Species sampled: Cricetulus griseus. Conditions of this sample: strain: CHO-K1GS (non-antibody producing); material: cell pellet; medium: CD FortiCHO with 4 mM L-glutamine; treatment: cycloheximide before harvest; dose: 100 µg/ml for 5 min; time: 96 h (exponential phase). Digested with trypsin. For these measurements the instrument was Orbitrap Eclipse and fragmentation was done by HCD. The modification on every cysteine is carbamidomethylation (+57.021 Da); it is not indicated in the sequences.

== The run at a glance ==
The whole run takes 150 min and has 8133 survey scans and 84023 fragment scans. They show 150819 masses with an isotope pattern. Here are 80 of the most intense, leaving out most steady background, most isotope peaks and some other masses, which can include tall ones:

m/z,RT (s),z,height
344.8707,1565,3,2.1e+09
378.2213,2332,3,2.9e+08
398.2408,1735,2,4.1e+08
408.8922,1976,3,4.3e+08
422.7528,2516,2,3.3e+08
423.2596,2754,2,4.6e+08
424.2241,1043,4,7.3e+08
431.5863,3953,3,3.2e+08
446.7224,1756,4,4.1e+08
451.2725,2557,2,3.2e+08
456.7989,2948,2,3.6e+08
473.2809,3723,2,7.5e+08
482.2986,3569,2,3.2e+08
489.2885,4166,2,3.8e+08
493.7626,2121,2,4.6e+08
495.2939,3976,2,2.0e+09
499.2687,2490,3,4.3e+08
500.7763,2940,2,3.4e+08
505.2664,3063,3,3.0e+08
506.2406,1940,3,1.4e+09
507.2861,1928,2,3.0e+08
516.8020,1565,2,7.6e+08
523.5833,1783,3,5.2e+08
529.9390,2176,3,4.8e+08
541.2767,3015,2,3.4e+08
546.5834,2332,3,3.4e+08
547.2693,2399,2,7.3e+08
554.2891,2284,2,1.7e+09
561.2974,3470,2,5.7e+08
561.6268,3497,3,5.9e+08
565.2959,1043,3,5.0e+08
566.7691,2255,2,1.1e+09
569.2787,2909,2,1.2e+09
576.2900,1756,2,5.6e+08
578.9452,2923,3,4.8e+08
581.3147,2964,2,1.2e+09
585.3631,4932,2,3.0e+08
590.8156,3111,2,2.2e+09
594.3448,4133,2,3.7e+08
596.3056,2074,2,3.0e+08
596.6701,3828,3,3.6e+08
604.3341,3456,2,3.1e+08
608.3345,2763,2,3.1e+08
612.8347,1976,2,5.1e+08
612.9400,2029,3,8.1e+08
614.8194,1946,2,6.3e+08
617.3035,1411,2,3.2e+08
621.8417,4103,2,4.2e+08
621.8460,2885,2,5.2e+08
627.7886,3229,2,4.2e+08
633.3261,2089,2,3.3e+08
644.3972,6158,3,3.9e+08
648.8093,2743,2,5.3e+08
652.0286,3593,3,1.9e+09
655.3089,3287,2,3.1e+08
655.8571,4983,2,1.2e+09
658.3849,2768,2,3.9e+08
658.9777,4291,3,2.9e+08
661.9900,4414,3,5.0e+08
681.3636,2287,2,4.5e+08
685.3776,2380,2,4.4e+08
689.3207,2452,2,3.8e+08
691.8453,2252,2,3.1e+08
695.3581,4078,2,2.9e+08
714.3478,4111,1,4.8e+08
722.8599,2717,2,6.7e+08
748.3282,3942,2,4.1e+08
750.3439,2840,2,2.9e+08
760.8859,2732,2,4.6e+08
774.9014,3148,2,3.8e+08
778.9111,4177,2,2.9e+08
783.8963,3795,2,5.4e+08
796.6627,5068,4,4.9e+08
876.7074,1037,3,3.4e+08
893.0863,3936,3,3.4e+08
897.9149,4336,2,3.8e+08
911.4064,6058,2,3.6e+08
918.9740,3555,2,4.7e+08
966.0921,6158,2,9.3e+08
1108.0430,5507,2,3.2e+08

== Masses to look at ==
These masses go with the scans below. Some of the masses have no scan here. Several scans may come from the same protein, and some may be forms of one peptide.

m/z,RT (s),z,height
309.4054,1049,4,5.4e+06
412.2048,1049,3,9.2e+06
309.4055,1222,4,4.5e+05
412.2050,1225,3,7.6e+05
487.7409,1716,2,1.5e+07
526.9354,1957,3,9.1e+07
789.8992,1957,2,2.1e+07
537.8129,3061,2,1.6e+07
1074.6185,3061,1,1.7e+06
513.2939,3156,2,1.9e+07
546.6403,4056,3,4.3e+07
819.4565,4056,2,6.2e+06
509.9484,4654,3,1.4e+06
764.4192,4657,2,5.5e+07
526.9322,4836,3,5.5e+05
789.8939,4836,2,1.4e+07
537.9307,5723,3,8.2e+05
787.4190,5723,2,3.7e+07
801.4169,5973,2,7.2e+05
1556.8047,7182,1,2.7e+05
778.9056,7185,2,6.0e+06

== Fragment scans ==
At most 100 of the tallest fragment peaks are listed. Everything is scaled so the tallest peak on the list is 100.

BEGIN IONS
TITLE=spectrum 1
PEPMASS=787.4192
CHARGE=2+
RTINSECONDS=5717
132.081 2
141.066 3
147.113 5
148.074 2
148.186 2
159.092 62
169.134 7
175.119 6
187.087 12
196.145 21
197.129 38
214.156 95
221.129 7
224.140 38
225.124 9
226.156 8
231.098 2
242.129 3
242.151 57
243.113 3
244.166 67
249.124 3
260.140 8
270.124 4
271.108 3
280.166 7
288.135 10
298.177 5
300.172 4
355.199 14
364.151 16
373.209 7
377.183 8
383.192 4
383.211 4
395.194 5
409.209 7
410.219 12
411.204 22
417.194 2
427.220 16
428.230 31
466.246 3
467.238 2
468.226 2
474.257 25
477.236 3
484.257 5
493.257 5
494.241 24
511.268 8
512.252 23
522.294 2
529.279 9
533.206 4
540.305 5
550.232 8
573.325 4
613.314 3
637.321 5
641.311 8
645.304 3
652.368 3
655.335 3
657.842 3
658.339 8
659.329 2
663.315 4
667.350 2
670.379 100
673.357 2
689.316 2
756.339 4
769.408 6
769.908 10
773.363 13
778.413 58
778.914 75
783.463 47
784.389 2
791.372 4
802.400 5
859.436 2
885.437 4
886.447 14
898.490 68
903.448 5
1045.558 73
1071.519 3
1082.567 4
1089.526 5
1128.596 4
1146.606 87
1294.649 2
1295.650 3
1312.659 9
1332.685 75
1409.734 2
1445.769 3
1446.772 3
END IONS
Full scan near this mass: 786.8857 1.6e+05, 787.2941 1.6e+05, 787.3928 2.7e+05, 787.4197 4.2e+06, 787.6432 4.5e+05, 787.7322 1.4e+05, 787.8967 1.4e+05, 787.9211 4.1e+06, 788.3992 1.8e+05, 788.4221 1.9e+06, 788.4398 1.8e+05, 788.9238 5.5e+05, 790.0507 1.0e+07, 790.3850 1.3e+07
Assignments: [(147.113, "y1"), (159.092, "imm W"), (169.134, "int PV-CO"), (197.129, "int PV"), (214.156, "a2"), (221.129, "int TF-CO"), (224.140, "b2-H2O"), (225.124, "b2-NH3"), (226.156, "y2-H2O"), (231.098, "int TE"), (242.151, "b2"), (244.166, "y2"), (249.124, "int TF"), (260.140, "int WT-CO"), (270.124, "int WT-H2O"), (280.166, "int PVT-H2O"), (288.135, "int WT"), (298.177, "int PVT"), (300.172, "int LW"), (355.199, "y3-H2O"), (364.151, "int TFD"), (373.209, "y3"), (410.219, "b3-H2O"), (411.204, "b3-NH3"), (427.220, "int PVTE"), (428.230, "b3"), (474.257, "y4"), (477.236, "int TFDL"), (511.268, "b4-H2O"), (512.252, "b4-NH3"), (529.279, "b4"), (550.232, "int WTFD"), (573.325, "y5"), (652.368, "y6-H2O"), (657.842, "y11-H2O++"), (658.339, "b5-H2O"), (670.379, "y6"), (773.363, "b6-H2O"), (778.413, "precursor-H2O++"), (778.914, "precursor-H2O++ isotope"), (783.463, "y7"), (791.372, "b6"), (886.447, "b7-H2O"), (898.490, "y8"), (1045.558, "y9"), (1082.567, "b9-H2O"), (1128.596, "y10-H2O"), (1146.606, "y10"), (1312.659, "b11-H2O"), (1332.685, "y11"), (1445.769, "y12"), (1446.772, "y12 isotope")]
Top candidate: QLWTFDLPVTEPK (99%)
From: Intercellular adhesion molecule 1 (ICAM1, Q9ERF7)

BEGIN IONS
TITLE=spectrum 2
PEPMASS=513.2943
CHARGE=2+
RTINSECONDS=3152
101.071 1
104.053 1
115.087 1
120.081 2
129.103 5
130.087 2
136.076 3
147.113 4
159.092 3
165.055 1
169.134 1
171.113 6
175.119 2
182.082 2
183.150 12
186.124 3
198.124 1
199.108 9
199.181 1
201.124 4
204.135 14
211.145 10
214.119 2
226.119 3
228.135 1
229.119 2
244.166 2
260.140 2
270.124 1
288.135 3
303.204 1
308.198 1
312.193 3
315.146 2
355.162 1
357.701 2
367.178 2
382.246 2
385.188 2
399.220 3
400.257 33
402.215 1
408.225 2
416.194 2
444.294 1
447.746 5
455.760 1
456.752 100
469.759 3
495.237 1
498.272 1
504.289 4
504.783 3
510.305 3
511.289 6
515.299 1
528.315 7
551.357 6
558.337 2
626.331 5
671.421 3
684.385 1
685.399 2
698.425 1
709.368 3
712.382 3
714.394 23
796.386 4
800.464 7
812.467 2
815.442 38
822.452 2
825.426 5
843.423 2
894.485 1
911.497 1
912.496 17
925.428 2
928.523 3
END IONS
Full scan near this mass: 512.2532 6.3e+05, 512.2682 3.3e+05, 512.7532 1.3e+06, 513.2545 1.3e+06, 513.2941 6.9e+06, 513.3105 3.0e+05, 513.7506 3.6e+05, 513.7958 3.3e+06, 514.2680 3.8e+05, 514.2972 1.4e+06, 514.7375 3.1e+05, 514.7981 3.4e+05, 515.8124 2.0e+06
Assignments: [(101.071, "imm Q"), (129.103, "y1-H2O"), (130.087, "y1-NH3"), (147.113, "y1"), (159.092, "imm W"), (171.113, "int PT-CO"), (183.150, "a2"), (186.124, "y2-H2O"), (198.124, "int QP-CO"), (199.108, "int PT"), (204.135, "y2"), (211.145, "b2"), (226.119, "int QP"), (260.140, "int TW-CO"), (270.124, "int TW-H2O"), (288.135, "int TW"), (303.204, "y3"), (312.193, "b3"), (315.146, "int WQ"), (357.701, "y6++"), (367.178, "int PTW-H2O"), (382.246, "y4-H2O"), (385.188, "int PTW"), (399.220, "y7-H2O++"), (400.257, "y4"), (408.225, "y7++"), (416.194, "int TWQ"), (447.746, "y8-H2O++"), (456.752, "y8++"), (498.272, "b4"), (504.289, "precursor-H2O++"), (504.783, "precursor-NH3++"), (511.289, "y5-NH3"), (528.315, "y5"), (626.331, "b5"), (709.368, "int PTWQPV"), (714.394, "y6"), (815.442, "y7"), (822.452, "b7"), (894.485, "y8-H2O"), (912.496, "y8")]
Top candidate: LPTWQPVGK (99%)
From: Intercellular adhesion molecule 1 (ICAM1, Q9ERF7)

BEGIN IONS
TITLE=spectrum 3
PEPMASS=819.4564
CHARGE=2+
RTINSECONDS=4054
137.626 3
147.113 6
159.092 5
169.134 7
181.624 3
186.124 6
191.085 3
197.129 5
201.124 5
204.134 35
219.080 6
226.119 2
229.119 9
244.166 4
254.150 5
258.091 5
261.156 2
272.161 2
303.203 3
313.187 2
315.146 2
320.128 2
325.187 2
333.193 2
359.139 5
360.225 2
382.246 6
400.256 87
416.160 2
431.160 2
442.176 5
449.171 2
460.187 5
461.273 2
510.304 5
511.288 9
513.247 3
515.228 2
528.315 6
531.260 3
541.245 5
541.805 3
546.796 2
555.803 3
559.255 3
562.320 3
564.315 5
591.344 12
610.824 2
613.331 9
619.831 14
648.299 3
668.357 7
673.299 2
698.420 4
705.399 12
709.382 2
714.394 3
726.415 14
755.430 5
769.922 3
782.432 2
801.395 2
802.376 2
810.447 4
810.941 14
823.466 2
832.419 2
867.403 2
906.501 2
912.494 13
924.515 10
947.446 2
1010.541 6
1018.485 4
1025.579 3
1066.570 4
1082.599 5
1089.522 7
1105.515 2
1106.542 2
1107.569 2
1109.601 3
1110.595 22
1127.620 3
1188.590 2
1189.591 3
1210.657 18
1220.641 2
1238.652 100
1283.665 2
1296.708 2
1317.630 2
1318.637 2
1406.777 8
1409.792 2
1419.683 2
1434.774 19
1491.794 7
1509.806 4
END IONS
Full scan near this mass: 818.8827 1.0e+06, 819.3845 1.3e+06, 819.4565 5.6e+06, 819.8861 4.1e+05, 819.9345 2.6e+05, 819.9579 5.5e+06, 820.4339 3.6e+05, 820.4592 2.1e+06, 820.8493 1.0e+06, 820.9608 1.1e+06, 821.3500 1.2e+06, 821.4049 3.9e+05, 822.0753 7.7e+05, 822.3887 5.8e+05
Relative to scan 2, this peptide measures about 612.32 Da heavier. Recurring here: scan 2's y1, y2, y3, y4, y5, y6 and y8. Shifted by that mass: scan 2's b2 to 823.466 (b7 here), b3 to 924.515 (b8 here), b4 to 1110.595 (b9 here), b5 to 1238.652 (b10 here), b7 to 1434.774 (b12 here).
Assignments: [(147.113, "y1"), (159.092, "imm W"), (169.134, "int PV-CO"), (186.124, "y2-H2O"), (197.129, "int PV"), (201.124, "a2"), (204.134, "y2"), (226.119, "int QP"), (229.119, "b2"), (254.150, "int PVG"), (303.203, "y3"), (315.146, "int WQ"), (325.187, "int QPV"), (382.246, "y4-H2O"), (400.256, "y4"), (511.288, "y5-NH3"), (513.247, "int PTWQ"), (528.315, "y5"), (546.796, "b9-H2O++"), (555.803, "b9++"), (591.344, "y10++"), (610.824, "b10-H2O++"), (613.331, "b5"), (619.831, "b10++"), (668.357, "b11++"), (698.420, "a6"), (705.399, "y12++"), (709.382, "b6-NH3"), (714.394, "y6"), (726.415, "b6"), (769.922, "y13++"), (810.447, "precursor-H2O++"), (810.941, "precursor-NH3++"), (823.466, "b7"), (906.501, "b8-H2O"), (912.494, "y8"), (924.515, "b8"), (1025.579, "y9"), (1082.599, "a9"), (1110.595, "b9"), (1210.657, "a10"), (1220.641, "b10-H2O"), (1238.652, "b10"), (1296.708, "y11"), (1406.777, "a12"), (1409.792, "y12"), (1434.774, "b12"), (1491.794, "b13")]
Top candidate: VELDRLPTWQPVGK (99%)
From: Intercellular adhesion molecule 1 (ICAM1, Q9ERF7)

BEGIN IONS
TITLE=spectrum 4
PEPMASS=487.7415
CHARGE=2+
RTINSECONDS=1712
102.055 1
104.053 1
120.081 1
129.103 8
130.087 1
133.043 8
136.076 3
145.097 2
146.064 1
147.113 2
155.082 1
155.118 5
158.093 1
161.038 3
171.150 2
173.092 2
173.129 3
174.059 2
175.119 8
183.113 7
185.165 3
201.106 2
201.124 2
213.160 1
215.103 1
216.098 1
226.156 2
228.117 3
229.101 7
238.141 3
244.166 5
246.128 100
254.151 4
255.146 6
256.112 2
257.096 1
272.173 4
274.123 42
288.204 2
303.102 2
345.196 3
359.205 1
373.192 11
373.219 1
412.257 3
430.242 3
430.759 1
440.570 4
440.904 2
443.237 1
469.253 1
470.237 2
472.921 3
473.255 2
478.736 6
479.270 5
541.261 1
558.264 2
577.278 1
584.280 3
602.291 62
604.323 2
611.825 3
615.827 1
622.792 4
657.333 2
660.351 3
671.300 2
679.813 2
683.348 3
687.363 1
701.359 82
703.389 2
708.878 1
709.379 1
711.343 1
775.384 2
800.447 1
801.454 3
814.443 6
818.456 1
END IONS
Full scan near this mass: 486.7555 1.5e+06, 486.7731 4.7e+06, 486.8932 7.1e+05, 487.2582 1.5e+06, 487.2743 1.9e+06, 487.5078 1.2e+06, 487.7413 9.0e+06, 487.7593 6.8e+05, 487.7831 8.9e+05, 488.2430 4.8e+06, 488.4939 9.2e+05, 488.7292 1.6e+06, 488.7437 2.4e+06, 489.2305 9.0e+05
Assignments: [(133.043, "a1"), (158.093, "y1-NH3"), (175.119, "y1"), (185.165, "int LV-CO"), (213.160, "int LV"), (215.103, "int VD"), (216.098, "int GGT"), (246.128, "a2"), (255.146, "y2-NH3"), (256.112, "b2-H2O"), (272.173, "y2"), (274.123, "b2"), (345.196, "a3"), (373.192, "b3"), (373.219, "y3"), (430.242, "y4"), (469.253, "y5-H2O"), (470.237, "y5-NH3"), (478.736, "precursor-H2O++"), (584.280, "y6-H2O"), (602.291, "y6"), (683.348, "y7-H2O"), (701.359, "y7"), (814.443, "y8")]
Top candidate: CLVDGGTPR (99%)
From: Intercellular adhesion molecule 1 (ICAM1, Q9ERF7)

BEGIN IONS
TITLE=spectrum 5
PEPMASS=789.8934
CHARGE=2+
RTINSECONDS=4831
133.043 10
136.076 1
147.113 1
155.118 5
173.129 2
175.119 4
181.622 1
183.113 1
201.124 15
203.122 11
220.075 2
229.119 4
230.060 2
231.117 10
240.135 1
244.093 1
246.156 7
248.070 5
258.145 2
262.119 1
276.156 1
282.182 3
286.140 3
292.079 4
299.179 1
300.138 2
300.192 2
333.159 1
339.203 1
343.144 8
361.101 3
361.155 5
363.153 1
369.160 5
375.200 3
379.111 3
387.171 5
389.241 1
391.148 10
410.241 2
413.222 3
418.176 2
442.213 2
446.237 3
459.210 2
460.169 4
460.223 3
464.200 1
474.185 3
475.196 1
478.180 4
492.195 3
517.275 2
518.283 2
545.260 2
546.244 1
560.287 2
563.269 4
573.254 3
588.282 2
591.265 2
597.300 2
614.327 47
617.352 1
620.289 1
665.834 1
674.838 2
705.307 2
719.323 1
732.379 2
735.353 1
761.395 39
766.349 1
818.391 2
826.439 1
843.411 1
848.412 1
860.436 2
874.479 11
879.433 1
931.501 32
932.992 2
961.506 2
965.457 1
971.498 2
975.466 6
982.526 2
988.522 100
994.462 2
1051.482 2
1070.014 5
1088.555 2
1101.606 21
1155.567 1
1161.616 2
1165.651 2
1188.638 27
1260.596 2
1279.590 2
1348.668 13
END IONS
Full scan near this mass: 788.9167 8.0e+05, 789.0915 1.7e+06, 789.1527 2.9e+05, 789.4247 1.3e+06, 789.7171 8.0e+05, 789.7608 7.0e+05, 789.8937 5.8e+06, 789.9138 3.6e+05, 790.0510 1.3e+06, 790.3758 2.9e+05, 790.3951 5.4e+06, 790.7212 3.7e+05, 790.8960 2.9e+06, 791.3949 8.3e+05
Assignments: [(133.043, "imm C(cam)"), (173.129, "int SL-CO"), (175.119, "y1"), (183.113, "int SL-H2O"), (201.124, "int SL"), (203.122, "a2"), (220.075, "int CS-CO"), (230.060, "int CS-H2O"), (231.117, "b2"), (240.135, "int PAA"), (246.156, "y2"), (248.070, "int CS"), (258.145, "int SLG"), (292.079, "int MC"), (343.144, "int CSL-H2O"), (361.101, "int MCS-H2O"), (361.155, "int CSL"), (363.153, "a3"), (375.200, "y3"), (379.111, "int MCS"), (391.148, "b3"), (418.176, "int CSLG"), (446.237, "y4"), (460.169, "b4-H2O"), (478.180, "b4"), (492.195, "int MCSL"), (517.275, "y5"), (563.269, "a5"), (573.254, "b5-H2O"), (591.265, "b5"), (597.300, "y6-NH3"), (614.327, "y6"), (665.834, "y13-H2O++"), (674.838, "y13++"), (705.307, "b7"), (761.395, "y7"), (818.391, "b8"), (874.479, "y8"), (931.501, "y9"), (965.457, "b9"), (971.498, "y10-NH3"), (988.522, "y10"), (1101.606, "y11"), (1188.638, "y12"), (1348.668, "y13")]
Top candidate: VMCSLGGLFPAAEAR (99%)
From: Intercellular adhesion molecule 1 (ICAM1, Q9ERF7)

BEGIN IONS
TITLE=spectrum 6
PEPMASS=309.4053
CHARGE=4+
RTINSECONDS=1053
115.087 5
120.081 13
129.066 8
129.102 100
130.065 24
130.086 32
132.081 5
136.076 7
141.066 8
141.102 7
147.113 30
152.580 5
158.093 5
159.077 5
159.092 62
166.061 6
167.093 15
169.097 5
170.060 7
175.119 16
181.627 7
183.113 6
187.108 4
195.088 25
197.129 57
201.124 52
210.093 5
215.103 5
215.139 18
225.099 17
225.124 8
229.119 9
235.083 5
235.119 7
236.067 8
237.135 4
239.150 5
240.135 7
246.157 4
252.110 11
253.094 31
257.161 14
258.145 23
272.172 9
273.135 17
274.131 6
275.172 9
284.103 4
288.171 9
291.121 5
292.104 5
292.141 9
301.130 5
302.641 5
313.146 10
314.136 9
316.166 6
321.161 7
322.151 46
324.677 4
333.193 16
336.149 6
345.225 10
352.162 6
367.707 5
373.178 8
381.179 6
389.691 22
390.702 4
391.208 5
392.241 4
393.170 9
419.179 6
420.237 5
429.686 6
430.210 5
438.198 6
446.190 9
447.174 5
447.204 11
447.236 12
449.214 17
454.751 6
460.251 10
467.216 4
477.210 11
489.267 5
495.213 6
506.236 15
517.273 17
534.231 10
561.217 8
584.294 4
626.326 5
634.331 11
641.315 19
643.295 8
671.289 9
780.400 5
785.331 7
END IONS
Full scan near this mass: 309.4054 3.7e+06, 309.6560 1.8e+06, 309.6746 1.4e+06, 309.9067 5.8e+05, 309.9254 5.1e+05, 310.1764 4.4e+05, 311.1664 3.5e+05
Assignments: [(129.102, "y1-H2O"), (130.086, "y1-NH3"), (147.113, "y1"), (159.092, "imm W"), (201.124, "a2"), (229.119, "b2"), (316.166, "y2-NH3"), (321.161, "y5++"), (333.193, "y2"), (381.179, "y6-NH3++"), (389.691, "y6++"), (430.210, "y3-NH3"), (438.198, "y7-H2O++"), (446.190, "int HGHN"), (447.174, "int DHGH"), (447.204, "y7++"), (447.236, "y3"), (495.213, "int GHNW"), (584.294, "y4"), (641.315, "y5")]
Top candidate: VELDHGHNWK (99%)
From: Intercellular adhesion molecule 1 (ICAM1, Q9ERF7)

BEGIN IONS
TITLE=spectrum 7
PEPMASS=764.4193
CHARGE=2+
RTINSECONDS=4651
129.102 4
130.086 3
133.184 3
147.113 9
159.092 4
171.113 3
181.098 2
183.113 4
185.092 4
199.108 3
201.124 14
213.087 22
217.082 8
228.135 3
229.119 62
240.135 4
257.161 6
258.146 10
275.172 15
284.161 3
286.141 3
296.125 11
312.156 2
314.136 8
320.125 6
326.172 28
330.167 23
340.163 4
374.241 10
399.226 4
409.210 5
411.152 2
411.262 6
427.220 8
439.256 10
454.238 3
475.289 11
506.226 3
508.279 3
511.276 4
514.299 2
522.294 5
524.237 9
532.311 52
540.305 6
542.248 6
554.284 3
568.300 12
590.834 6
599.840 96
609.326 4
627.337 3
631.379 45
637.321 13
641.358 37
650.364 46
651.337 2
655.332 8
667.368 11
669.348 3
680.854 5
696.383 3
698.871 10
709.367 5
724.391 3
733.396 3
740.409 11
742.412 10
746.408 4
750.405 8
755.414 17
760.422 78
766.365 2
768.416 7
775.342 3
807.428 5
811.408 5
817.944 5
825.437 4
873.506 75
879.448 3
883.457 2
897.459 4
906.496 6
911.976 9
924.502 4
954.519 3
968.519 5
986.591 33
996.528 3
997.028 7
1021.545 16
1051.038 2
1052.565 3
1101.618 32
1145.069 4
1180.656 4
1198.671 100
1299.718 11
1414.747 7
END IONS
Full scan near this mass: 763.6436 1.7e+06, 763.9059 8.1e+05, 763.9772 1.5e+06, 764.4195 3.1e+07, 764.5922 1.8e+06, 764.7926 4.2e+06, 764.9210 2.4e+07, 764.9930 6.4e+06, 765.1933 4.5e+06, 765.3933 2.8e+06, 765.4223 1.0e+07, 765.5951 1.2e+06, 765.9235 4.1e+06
Assignments: [(129.102, "y1-H2O"), (130.086, "y1-NH3"), (147.113, "y1"), (171.113, "int TP-CO"), (181.098, "int TP-H2O"), (185.092, "int PD-CO"), (199.108, "int TP"), (201.124, "a2"), (213.087, "int PD"), (217.082, "int DT"), (228.135, "int VQ"), (229.119, "b2"), (257.161, "y2-H2O"), (258.146, "y2-NH3"), (275.172, "y2"), (286.141, "int EVG"), (296.125, "int DTP-H2O"), (312.156, "b3-H2O"), (314.136, "int DTP"), (326.172, "int PDL"), (330.167, "b3"), (374.241, "y3"), (399.226, "a4"), (409.210, "b4-H2O"), (427.220, "b4"), (439.256, "int PDLL"), (475.289, "y4"), (514.299, "y5-H2O"), (524.237, "b5-H2O"), (532.311, "y5"), (542.248, "b5"), (568.300, "int PDLLE"), (590.834, "y11-H2O++"), (599.840, "y11++"), (627.337, "a6"), (631.379, "y6"), (637.321, "b6-H2O"), (641.358, "y12-H2O++"), (650.364, "y12++"), (655.332, "b6"), (667.368, "int PDLLEV"), (698.871, "y13-H2O++"), (742.412, "y7-H2O"), (750.405, "b7-H2O"), (755.414, "precursor-H2O++"), (760.422, "y7"), (768.416, "b7"), (873.506, "y8"), (879.448, "b8-H2O"), (897.459, "b8"), (986.591, "y9"), (996.528, "b9"), (1101.618, "y10"), (1180.656, "y11-H2O"), (1198.671, "y11"), (1299.718, "y12"), (1414.747, "y13")]
Top candidate: LDTPDLLEVGTVQK (99%)
From: Intercellular adhesion molecule 1 (ICAM1, Q9ERF7)
Probable co-eluting peptide: GDFFPPERPQQLPHGLGGIGMGLGPGGQPIDANHLNK, 5+, precursor 764.59. Ions: b3 320.125, y6 696.383, y7 811.408, y9 1021.545

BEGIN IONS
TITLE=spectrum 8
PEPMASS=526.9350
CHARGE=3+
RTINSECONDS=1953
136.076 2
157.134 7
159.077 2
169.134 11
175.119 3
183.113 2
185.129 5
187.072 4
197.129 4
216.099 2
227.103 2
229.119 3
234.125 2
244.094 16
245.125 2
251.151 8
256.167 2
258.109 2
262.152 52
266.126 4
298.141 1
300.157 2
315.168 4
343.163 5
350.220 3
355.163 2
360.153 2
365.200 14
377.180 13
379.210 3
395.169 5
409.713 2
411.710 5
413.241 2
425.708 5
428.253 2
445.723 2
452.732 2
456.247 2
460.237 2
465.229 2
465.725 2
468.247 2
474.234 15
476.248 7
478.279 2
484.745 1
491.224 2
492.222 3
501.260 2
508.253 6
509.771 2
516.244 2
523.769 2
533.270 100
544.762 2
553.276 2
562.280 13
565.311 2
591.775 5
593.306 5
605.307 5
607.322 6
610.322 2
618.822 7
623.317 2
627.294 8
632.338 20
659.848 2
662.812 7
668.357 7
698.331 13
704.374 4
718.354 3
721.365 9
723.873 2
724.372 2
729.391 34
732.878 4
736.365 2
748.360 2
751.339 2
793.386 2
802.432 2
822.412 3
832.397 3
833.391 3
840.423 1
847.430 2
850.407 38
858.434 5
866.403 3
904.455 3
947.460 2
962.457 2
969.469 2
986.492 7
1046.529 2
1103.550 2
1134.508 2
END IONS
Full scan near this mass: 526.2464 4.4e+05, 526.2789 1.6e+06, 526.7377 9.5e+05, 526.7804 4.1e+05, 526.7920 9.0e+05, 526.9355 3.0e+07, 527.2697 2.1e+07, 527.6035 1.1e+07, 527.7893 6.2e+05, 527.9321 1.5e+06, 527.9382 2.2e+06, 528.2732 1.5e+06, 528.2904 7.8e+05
Assignments: [(159.077, "int GE-CO"), (169.134, "int PV-CO"), (175.119, "y1"), (187.072, "int GE"), (197.129, "int PV"), (216.099, "a3"), (227.103, "int EP"), (229.119, "int EV"), (244.094, "b3"), (245.125, "y2-NH3"), (251.151, "int LH"), (256.167, "int VGV"), (258.109, "int QE"), (262.152, "y2"), (266.126, "int HQ"), (315.168, "a4"), (343.163, "b4"), (350.220, "int VLH"), (355.163, "int QEP"), (360.153, "y3-NH3"), (365.200, "y7++"), (377.180, "y3"), (379.210, "int LHQ"), (395.169, "int HQE"), (425.708, "b8++"), (428.253, "a5"), (456.247, "b5"), (465.229, "b9-H2O++"), (465.725, "b9-NH3++"), (468.247, "int PVGVD"), (474.234, "b9++"), (476.248, "y4"), (478.279, "int VLHQ"), (484.745, "y9-H2O++"), (492.222, "int HQEP"), (508.253, "int LHQE"), (516.244, "y5-NH3"), (523.769, "b10++"), (533.270, "y5"), (553.276, "y10-H2O++"), (562.280, "y10++"), (565.311, "a6"), (593.306, "b6"), (618.822, "y11++"), (632.338, "y6"), (659.848, "y12-NH3++"), (668.357, "y12++"), (721.365, "b7"), (723.873, "y13-H2O++"), (724.372, "y13-NH3++"), (729.391, "y7"), (732.878, "y13++"), (822.412, "a8"), (832.397, "b8-H2O"), (840.423, "y8-H2O"), (850.407, "b8"), (858.434, "y8"), (947.460, "b9"), (969.469, "y9-NH3"), (986.492, "y9"), (1046.529, "b10"), (1103.550, "b11")]
Top candidate: GGEVLHQEPVGVDSR (99%)
From: Intercellular adhesion molecule 1 (ICAM1, Q9ERF7)

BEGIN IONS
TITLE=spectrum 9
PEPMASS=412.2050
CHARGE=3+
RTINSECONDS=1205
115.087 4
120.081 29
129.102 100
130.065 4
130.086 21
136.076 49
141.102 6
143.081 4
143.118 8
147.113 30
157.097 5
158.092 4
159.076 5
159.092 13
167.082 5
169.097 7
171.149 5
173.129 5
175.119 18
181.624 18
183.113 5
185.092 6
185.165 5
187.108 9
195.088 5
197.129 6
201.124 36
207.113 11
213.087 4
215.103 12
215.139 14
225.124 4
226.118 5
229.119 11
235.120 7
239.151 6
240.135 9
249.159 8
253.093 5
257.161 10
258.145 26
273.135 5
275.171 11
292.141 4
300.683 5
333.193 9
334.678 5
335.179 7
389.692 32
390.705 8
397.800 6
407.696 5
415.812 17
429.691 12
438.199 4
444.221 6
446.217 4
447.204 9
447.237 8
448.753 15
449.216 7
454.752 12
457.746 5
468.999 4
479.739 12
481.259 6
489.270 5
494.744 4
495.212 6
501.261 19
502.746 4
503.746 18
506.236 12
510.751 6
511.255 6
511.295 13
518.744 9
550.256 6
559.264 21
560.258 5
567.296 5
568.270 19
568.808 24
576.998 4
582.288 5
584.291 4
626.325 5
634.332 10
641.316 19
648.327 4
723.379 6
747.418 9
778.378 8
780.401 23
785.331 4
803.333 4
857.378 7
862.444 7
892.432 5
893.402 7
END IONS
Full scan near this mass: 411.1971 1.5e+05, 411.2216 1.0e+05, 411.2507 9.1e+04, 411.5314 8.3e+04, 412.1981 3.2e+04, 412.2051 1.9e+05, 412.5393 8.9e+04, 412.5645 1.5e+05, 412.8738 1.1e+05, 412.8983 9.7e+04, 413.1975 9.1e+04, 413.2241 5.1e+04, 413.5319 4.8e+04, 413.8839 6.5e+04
The same neutral mass as scan 6, in a different charge state, but 3 min later. Recurring here: that scan's b2, y1, y2, y3, y4, y5, y6++ and y7++.
Assignments: [(129.102, "y1-H2O"), (130.086, "y1-NH3"), (147.113, "y1"), (159.092, "imm W"), (201.124, "a2"), (229.119, "b2"), (333.193, "y2"), (389.692, "y6++"), (438.199, "y7-H2O++"), (447.204, "y7++"), (447.237, "y3"), (494.744, "y8-H2O++"), (495.212, "int GHNW"), (503.746, "y8++"), (559.264, "y9-H2O++"), (568.270, "y9++"), (584.291, "y4"), (641.316, "y5"), (778.378, "y6"), (893.402, "y7")]
Top candidate: VELDHGHNWK (99%)
From: Intercellular adhesion molecule 1 (ICAM1, Q9ERF7)
Probable co-eluting peptide: VDLKGPHVDQK, 3+, precursor 412.56. Ions: b2 215.103, y2 275.171, y4 489.270, y5 626.325, y6 723.379, b7 747.418, y7 780.401

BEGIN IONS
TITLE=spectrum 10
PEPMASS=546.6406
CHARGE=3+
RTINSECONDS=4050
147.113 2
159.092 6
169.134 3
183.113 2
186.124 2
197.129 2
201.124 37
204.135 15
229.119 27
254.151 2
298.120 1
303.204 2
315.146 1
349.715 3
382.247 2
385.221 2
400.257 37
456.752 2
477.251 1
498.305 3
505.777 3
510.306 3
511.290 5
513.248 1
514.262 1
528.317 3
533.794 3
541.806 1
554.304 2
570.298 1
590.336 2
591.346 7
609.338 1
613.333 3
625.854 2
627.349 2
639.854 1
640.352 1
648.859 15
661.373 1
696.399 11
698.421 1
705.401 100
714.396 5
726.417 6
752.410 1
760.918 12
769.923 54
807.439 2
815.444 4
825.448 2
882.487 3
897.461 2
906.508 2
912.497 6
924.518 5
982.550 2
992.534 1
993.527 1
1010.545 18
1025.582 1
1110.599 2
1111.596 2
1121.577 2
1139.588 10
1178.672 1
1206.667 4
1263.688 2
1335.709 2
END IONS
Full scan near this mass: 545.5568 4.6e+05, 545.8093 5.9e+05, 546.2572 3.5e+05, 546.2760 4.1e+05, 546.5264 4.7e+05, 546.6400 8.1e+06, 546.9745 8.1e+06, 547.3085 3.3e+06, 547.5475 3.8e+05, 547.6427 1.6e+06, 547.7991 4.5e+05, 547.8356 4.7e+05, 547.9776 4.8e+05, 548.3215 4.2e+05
The same neutral mass as scan 3, at another charge and at about the same time. Shared peaks include scan 3's y4, y5, y6, y8, y9, y10++, y12++ and y13++.
Assignments: [(147.113, "y1"), (159.092, "imm W"), (169.134, "int PV-CO"), (186.124, "y2-H2O"), (197.129, "int PV"), (201.124, "a2"), (204.135, "y2"), (229.119, "b2"), (254.151, "int PVG"), (303.204, "y3"), (315.146, "int WQ"), (382.247, "y4-H2O"), (385.221, "int LDR"), (400.257, "y4"), (456.752, "y8++"), (498.305, "int LDRL"), (511.290, "y5-NH3"), (513.248, "int PTWQ"), (514.262, "int ELDR"), (528.317, "y5"), (591.346, "y10++"), (613.333, "b5"), (639.854, "y11-H2O++"), (640.352, "y11-NH3++"), (648.859, "y11++"), (696.399, "y12-H2O++"), (698.421, "a6"), (705.401, "y12++"), (714.396, "y6"), (726.417, "b6"), (760.918, "y13-H2O++"), (769.923, "y13++"), (815.444, "y7"), (906.508, "b8-H2O"), (912.497, "y8"), (924.518, "b8"), (1025.582, "y9"), (1110.599, "b9"), (1111.596, "b9 isotope"), (1335.709, "b11")]
Top candidate: VELDRLPTWQPVGK (99%)
From: Intercellular adhesion molecule 1 (ICAM1, Q9ERF7)

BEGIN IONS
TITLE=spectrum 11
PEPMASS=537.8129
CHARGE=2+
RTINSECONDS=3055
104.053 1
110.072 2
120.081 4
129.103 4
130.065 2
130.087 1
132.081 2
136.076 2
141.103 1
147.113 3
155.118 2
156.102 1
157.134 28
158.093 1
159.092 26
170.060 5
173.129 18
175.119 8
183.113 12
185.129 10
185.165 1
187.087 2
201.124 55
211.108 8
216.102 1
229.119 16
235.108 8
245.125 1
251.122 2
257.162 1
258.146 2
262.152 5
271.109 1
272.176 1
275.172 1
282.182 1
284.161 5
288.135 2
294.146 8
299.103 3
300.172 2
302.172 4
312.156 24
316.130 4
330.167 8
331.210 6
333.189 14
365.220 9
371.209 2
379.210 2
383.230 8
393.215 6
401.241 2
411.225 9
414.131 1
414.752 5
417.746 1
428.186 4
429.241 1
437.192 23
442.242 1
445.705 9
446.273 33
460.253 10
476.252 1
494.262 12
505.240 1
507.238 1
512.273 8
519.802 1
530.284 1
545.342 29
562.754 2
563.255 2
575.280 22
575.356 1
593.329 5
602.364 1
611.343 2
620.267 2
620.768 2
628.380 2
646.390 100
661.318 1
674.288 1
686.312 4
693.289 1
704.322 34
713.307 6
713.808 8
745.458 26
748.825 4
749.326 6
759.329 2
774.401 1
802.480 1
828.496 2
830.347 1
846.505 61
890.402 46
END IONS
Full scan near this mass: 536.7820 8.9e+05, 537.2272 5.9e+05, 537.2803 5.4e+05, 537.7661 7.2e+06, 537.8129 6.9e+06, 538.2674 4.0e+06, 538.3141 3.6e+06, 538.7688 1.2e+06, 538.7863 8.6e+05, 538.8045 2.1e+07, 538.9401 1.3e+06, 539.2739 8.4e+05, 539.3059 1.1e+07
Assignments: [(158.093, "y1-NH3"), (175.119, "y1"), (201.124, "a2"), (211.108, "b2-H2O"), (229.119, "b2"), (245.125, "y2-NH3"), (262.152, "y2"), (302.172, "a3"), (312.156, "b3-H2O"), (330.167, "b3"), (333.189, "y3"), (401.241, "int VTVT"), (411.225, "b4-H2O"), (414.752, "y8-H2O++"), (446.273, "y4"), (512.273, "b5-H2O"), (530.284, "b5"), (545.342, "y5"), (611.343, "b6-H2O"), (628.380, "y6-H2O"), (646.390, "y6"), (745.458, "y7"), (828.496, "y8-H2O"), (846.505, "y8")]
Top candidate: EVTVTVLASR (99%)
From: Intercellular adhesion molecule 1 (ICAM1, Q9ERF7)
Probable co-eluting peptide: ALWEDEGVR, 2+, precursor 537.77. Ions: b2 185.129, y3 331.210, b3 371.209, y4 460.253, y5 575.280, y6 704.322, y7 890.402

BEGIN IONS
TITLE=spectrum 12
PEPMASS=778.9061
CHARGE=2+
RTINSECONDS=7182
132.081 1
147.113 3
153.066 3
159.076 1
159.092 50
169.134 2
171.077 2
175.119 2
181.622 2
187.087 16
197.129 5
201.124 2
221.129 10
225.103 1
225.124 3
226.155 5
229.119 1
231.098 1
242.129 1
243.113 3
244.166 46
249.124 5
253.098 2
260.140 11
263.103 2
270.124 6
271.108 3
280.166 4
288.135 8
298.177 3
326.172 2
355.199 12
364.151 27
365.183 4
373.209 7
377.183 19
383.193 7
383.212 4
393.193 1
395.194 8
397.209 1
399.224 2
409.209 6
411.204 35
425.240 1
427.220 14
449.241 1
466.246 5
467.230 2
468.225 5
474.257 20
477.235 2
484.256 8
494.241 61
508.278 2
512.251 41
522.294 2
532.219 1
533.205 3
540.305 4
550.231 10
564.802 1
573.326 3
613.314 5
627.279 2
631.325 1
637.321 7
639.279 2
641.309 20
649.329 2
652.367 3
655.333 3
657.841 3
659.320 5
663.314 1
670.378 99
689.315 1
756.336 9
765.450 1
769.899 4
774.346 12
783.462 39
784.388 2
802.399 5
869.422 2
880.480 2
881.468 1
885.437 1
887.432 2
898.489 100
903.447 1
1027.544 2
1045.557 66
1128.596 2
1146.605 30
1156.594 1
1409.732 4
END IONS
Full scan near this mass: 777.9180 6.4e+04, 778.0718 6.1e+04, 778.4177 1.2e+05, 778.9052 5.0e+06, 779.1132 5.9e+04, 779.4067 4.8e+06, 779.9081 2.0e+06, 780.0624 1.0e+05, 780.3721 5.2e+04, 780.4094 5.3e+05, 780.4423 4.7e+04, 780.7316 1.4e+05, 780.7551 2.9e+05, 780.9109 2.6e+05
Relative to scan 1, the neutral mass is about 17.03 Da lighter. Shared peaks include scan 1's y3, y4, y5, y6, y7, y8, y9 and y10. Shifted by that mass: that scan's b2 to 225.124, b3 to 411.204, b4 to 512.251, b6 to 774.346.
Assignments: [(147.113, "y1"), (159.092, "imm W"), (197.129, "a2"), (201.124, "int VT"), (221.129, "int TF-CO"), (225.124, "b2"), (226.155, "y2-H2O"), (229.119, "int DL"), (231.098, "int TE"), (244.166, "y2"), (249.124, "int TF"), (260.140, "int WT-CO"), (263.103, "int FD"), (270.124, "int WT-H2O"), (280.166, "int PVT-H2O"), (288.135, "int WT"), (298.177, "int PVT"), (326.172, "int DLP"), (355.199, "y3-H2O"), (364.151, "int TFD"), (373.209, "y3"), (383.212, "a3"), (393.193, "b3-H2O"), (411.204, "b3"), (425.240, "int DLPV"), (427.220, "int PVTE"), (474.257, "y4"), (477.235, "int TFDL"), (484.256, "a4"), (494.241, "b4-H2O"), (512.251, "b4"), (550.231, "int WTFD"), (564.802, "y10-H2O++"), (573.326, "y5"), (631.325, "a5"), (641.309, "b5-H2O"), (652.367, "y6-H2O"), (657.841, "y11-H2O++"), (659.320, "b5"), (670.378, "y6"), (756.336, "b6-H2O"), (765.450, "y7-H2O"), (769.899, "precursor-H2O++"), (774.346, "b6"), (783.462, "y7"), (869.422, "b7-H2O"), (880.480, "y8-H2O"), (881.468, "y8-NH3"), (887.432, "b7"), (898.489, "y8"), (1027.544, "y9-H2O"), (1045.557, "y9"), (1128.596, "y10-H2O"), (1146.605, "y10")]
Top candidate: [-17.0265]-QLWTFDLPVTEPK (99%)
From: Intercellular adhesion molecule 1 (ICAM1, Q9ERF7)

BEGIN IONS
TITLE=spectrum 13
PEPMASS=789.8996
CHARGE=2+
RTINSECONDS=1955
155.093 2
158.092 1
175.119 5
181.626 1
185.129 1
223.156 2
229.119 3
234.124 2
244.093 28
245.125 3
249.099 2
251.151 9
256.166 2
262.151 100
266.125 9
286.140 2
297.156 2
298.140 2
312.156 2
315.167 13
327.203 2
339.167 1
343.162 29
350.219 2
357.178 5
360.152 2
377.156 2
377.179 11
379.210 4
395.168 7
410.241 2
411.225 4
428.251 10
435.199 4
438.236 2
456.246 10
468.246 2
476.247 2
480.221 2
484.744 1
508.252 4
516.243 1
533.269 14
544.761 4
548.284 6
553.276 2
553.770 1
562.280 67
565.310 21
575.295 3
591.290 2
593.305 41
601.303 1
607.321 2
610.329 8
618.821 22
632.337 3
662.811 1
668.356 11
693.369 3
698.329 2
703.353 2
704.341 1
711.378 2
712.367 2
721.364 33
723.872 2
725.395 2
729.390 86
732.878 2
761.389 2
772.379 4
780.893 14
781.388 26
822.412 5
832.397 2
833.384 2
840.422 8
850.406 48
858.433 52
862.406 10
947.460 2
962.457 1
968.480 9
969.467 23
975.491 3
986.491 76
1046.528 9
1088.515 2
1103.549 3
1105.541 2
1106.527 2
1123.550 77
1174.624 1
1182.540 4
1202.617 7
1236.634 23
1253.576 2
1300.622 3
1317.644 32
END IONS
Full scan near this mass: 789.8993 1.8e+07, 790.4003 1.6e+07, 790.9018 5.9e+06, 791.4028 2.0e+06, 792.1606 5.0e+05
The same neutral mass as scan 8, in a different charge state and at about the same time. Recurring here: that scan's y6, y7, y8, y9, y10++, y11++, y12++ and y13++.
Assignments: [(158.092, "y1-NH3"), (175.119, "y1"), (223.156, "int LH-CO"), (229.119, "int EV"), (244.093, "b3"), (245.125, "y2-NH3"), (251.151, "int LH"), (256.166, "int VGV"), (262.151, "y2"), (266.125, "int HQ"), (286.140, "int GEV"), (315.167, "a4"), (343.162, "b4"), (350.219, "int VLH"), (360.152, "y3-NH3"), (377.156, "int HQE-H2O"), (377.179, "y3"), (379.210, "int LHQ"), (395.168, "int HQE"), (428.251, "a5"), (438.236, "b5-H2O"), (456.246, "b5"), (468.246, "int PVGVD"), (476.247, "y4"), (484.744, "y9-H2O++"), (508.252, "int LHQE"), (516.243, "y5-NH3"), (533.269, "y5"), (553.276, "y10-H2O++"), (553.770, "y10-NH3++"), (562.280, "y10++"), (565.310, "a6"), (575.295, "b6-H2O"), (593.305, "b6"), (618.821, "y11++"), (632.337, "y6"), (668.356, "y12++"), (693.369, "a7"), (703.353, "b7-H2O"), (704.341, "b7-NH3"), (711.378, "y7-H2O"), (712.367, "y7-NH3"), (721.364, "b7"), (723.872, "y13-H2O++"), (729.390, "y7"), (732.878, "y13++"), (761.389, "y14++"), (780.893, "precursor-H2O++"), (781.388, "precursor-NH3++"), (822.412, "a8"), (832.397, "b8-H2O"), (833.384, "b8-NH3"), (840.422, "y8-H2O"), (850.406, "b8"), (858.433, "y8"), (947.460, "b9"), (968.480, "y9-H2O"), (969.467, "y9-NH3"), (986.491, "y9"), (1046.528, "b10"), (1103.549, "b11"), (1105.541, "y10-H2O"), (1106.527, "y10-NH3"), (1123.550, "y10"), (1174.624, "a12"), (1202.617, "b12"), (1236.634, "y11"), (1300.622, "b13-NH3"), (1317.644, "b13")]
Top candidate: GGEVLHQEPVGVDSR (99%)
From: Intercellular adhesion molecule 1 (ICAM1, Q9ERF7)

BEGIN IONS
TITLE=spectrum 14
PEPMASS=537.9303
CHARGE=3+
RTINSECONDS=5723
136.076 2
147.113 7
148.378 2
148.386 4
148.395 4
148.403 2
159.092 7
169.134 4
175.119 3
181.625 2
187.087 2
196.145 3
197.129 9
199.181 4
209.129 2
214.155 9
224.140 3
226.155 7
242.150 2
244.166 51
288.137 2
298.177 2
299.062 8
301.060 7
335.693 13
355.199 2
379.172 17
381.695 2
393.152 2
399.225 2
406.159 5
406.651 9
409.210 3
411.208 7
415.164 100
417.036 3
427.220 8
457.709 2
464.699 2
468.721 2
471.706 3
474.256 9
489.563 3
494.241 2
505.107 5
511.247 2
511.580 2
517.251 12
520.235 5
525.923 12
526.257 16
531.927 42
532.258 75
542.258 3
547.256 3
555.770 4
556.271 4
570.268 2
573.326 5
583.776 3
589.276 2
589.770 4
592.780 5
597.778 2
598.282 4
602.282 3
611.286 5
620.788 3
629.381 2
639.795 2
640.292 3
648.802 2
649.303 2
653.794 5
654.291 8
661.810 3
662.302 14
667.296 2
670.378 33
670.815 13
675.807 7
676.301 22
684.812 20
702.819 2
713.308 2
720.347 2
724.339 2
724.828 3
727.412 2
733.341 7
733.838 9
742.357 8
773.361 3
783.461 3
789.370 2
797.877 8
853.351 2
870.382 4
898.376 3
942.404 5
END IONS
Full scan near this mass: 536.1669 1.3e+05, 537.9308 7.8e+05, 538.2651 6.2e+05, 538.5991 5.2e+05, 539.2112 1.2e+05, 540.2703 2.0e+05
Against scan 1, the neutral mass is about 37.95 Da heavier. Recurring here: that scan's b2, y1, y2, y4, y5, y6 and y7.
Assignments: [(147.113, "y1"), (159.092, "imm W"), (214.155, "a2"), (224.140, "b2-H2O"), (226.155, "y2-H2O"), (242.150, "b2"), (244.166, "y2"), (298.177, "int PVT"), (335.693, "y6++"), (355.199, "y3-H2O"), (411.208, "b3-NH3"), (427.220, "int PVTE"), (468.721, "y8++"), (474.256, "y4"), (531.927, "precursor-H2O+++"), (532.258, "precursor-NH3+++"), (542.258, "y9++"), (573.326, "y5"), (583.776, "y10-H2O++"), (592.780, "y10++"), (670.378, "y6"), (742.357, "y12++"), (783.461, "y7"), (942.404, "b7")]
Top candidate: QLWTFDLPVTEPK plus a calcium ion in place of two protons (+37.947 Da), site not determined (90%)
From: Intercellular adhesion molecule 1 (ICAM1, Q9ERF7)

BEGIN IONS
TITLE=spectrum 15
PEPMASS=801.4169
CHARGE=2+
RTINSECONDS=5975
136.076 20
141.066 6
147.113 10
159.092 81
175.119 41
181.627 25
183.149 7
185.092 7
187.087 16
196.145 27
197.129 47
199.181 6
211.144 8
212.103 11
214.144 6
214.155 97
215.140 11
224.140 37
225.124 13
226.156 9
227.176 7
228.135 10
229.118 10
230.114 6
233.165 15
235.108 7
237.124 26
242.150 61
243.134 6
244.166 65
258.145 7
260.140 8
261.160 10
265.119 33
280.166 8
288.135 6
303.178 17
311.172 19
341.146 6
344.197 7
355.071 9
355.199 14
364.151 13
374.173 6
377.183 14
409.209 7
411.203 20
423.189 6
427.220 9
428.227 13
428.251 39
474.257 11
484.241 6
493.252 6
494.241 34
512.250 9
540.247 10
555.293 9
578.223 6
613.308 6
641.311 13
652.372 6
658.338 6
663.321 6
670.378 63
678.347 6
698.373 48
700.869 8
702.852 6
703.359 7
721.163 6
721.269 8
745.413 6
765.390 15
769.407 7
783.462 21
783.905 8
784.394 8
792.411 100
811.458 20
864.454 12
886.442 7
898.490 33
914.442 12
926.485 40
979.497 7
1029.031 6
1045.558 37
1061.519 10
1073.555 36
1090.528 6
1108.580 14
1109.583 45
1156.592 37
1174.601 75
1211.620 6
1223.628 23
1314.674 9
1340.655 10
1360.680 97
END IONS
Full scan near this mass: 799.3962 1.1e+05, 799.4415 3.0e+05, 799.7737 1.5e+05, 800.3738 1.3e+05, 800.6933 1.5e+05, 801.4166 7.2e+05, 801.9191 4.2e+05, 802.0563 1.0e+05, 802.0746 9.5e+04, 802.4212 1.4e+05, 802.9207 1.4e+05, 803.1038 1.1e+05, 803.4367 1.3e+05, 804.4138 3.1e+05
Against scan 1, this peptide measures about 28.00 Da heavier. Shared peaks include that scan's b3, y1, y2, y4, y6, y7, y8 and y9. Moved by the same mass: that scan's y10 to 1174.601, y11 to 1360.680.
Assignments: [(147.113, "y1"), (159.092, "imm W"), (183.149, "int LP-CO"), (197.129, "int PV"), (211.144, "int LP"), (214.155, "a2"), (224.140, "b2-H2O"), (225.124, "b2-NH3"), (226.156, "y2-H2O"), (229.118, "int DL"), (242.150, "b2"), (244.166, "y2"), (355.199, "y3-H2O"), (411.203, "b3-NH3"), (427.220, "int PVTE"), (428.227, "b3"), (474.257, "y4"), (540.247, "b4-NH3"), (578.223, "int WT[+27.9949]FD"), (652.372, "y6-H2O"), (670.378, "y6"), (783.462, "y7"), (792.411, "precursor-H2O++"), (898.490, "y8"), (914.442, "b7-H2O"), (1045.558, "y9"), (1156.592, "y10-H2O"), (1174.601, "y10"), (1211.620, "b10-H2O"), (1340.655, "b11-H2O"), (1360.680, "y11")]
Top candidate: QLWT[+27.9949]FDLPVTEPK (55%); alternatively QLWTFDLPVT[+27.9949]EPK (20%)
The site of the modification is ambiguous.
From: Intercellular adhesion molecule 1 (ICAM1, Q9ERF7), if the peptide is right

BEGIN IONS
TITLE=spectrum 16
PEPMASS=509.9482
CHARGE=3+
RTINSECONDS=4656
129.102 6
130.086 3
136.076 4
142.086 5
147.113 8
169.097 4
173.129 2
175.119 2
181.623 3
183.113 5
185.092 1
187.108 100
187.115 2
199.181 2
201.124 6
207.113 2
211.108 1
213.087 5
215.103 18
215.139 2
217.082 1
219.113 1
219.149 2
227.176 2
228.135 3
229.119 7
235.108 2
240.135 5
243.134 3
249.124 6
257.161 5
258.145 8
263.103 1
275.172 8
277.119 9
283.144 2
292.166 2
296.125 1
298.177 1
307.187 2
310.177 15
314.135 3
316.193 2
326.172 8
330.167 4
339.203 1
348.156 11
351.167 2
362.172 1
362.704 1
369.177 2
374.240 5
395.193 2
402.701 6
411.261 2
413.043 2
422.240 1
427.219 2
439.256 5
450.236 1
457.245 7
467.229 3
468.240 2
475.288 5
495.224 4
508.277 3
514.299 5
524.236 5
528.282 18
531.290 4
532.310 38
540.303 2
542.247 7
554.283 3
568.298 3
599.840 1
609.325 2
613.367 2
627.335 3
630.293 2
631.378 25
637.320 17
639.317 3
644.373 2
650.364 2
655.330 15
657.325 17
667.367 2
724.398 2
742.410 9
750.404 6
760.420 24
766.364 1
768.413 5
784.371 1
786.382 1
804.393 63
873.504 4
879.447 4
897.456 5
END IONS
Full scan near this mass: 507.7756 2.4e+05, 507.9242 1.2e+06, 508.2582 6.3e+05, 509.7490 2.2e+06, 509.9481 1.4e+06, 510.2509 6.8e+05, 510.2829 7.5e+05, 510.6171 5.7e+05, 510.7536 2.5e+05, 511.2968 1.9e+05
Same neutral mass as scan 7, in a different charge state and at about the same time. Shared peaks include scan 7's y3, y4, y5, y6, y7, y8, y11++ and y12++.
Assignments: [(129.102, "y1-H2O"), (130.086, "y1-NH3"), (147.113, "y1"), (201.124, "a2"), (211.108, "b2-H2O"), (229.119, "b2"), (257.161, "y2-H2O"), (258.145, "y2-NH3"), (275.172, "y2"), (296.125, "int DTP-H2O"), (307.187, "y6-H2O++"), (314.135, "int DTP"), (316.193, "y6++"), (326.172, "int PDL"), (330.167, "b3"), (374.240, "y3"), (427.219, "b4"), (439.256, "int PDLL"), (475.288, "y4"), (514.299, "y5-H2O"), (524.236, "b5-H2O"), (532.310, "y5"), (542.247, "b5"), (568.298, "int PDLLE"), (599.840, "y11++"), (613.367, "y6-H2O"), (627.335, "a6"), (631.378, "y6"), (637.320, "b6-H2O"), (650.364, "y12++"), (655.330, "b6"), (667.367, "int PDLLEV"), (742.410, "y7-H2O"), (750.404, "b7-H2O"), (760.420, "y7"), (768.413, "b7"), (873.504, "y8"), (879.447, "b8-H2O"), (897.456, "b8")]
Top candidate: LDTPDLLEVGTVQK (99%)
From: Intercellular adhesion molecule 1 (ICAM1, Q9ERF7)
Probable co-eluting peptide: DVFEAFYK, 2+, precursor 509.75. Ions: b2 215.103, y2 310.177, b3 362.172, y3 457.245, y4 528.282, y5 657.325, y6 804.393

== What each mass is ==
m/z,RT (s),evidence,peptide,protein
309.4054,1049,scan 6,VELDHGHNWK,ICAM1
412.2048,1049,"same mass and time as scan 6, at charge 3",VELDHGHNWK,ICAM1
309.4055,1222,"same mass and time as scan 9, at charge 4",VELDHGHNWK,ICAM1
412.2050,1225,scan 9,VELDHGHNWK,ICAM1
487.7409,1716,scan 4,CLVDGGTPR,ICAM1
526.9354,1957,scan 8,GGEVLHQEPVGVDSR,ICAM1
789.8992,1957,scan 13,GGEVLHQEPVGVDSR,ICAM1
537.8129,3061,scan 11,EVTVTVLASR,ICAM1
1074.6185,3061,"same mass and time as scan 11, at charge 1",EVTVTVLASR,ICAM1
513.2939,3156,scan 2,LPTWQPVGK,ICAM1
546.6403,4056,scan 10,VELDRLPTWQPVGK,ICAM1
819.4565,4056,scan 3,VELDRLPTWQPVGK,ICAM1
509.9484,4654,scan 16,LDTPDLLEVGTVQK,ICAM1
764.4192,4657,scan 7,LDTPDLLEVGTVQK,ICAM1
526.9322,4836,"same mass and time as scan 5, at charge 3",VMCSLGGLFPAAEAR,ICAM1
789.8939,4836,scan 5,VMCSLGGLFPAAEAR,ICAM1
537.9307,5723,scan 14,QLWTFDLPVTEPK with a calcium ion in place of two protons (+37.947 Da) (unlocalised),ICAM1
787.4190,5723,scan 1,QLWTFDLPVTEPK,ICAM1
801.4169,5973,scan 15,QLWT[+27.9949]FDLPVTEPK (uncertain),"ICAM1, if the peptide is right"
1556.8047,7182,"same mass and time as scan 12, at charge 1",[-17.0265]-QLWTFDLPVTEPK,ICAM1
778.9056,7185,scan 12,[-17.0265]-QLWTFDLPVTEPK,ICAM1

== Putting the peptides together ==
- Scans 1, 2, 3, 4, 5, 6, 7, 8, 9, 10, 11, 12, 13, 14 and 16: 9 peptides of Intercellular adhesion molecule 1 (ICAM1, Q9ERF7). These scans cover residues 67-76, 115-128, 134-142, 152-166, 170-179 and 210-251 of its 527 residues. Scan 15 may belong here too.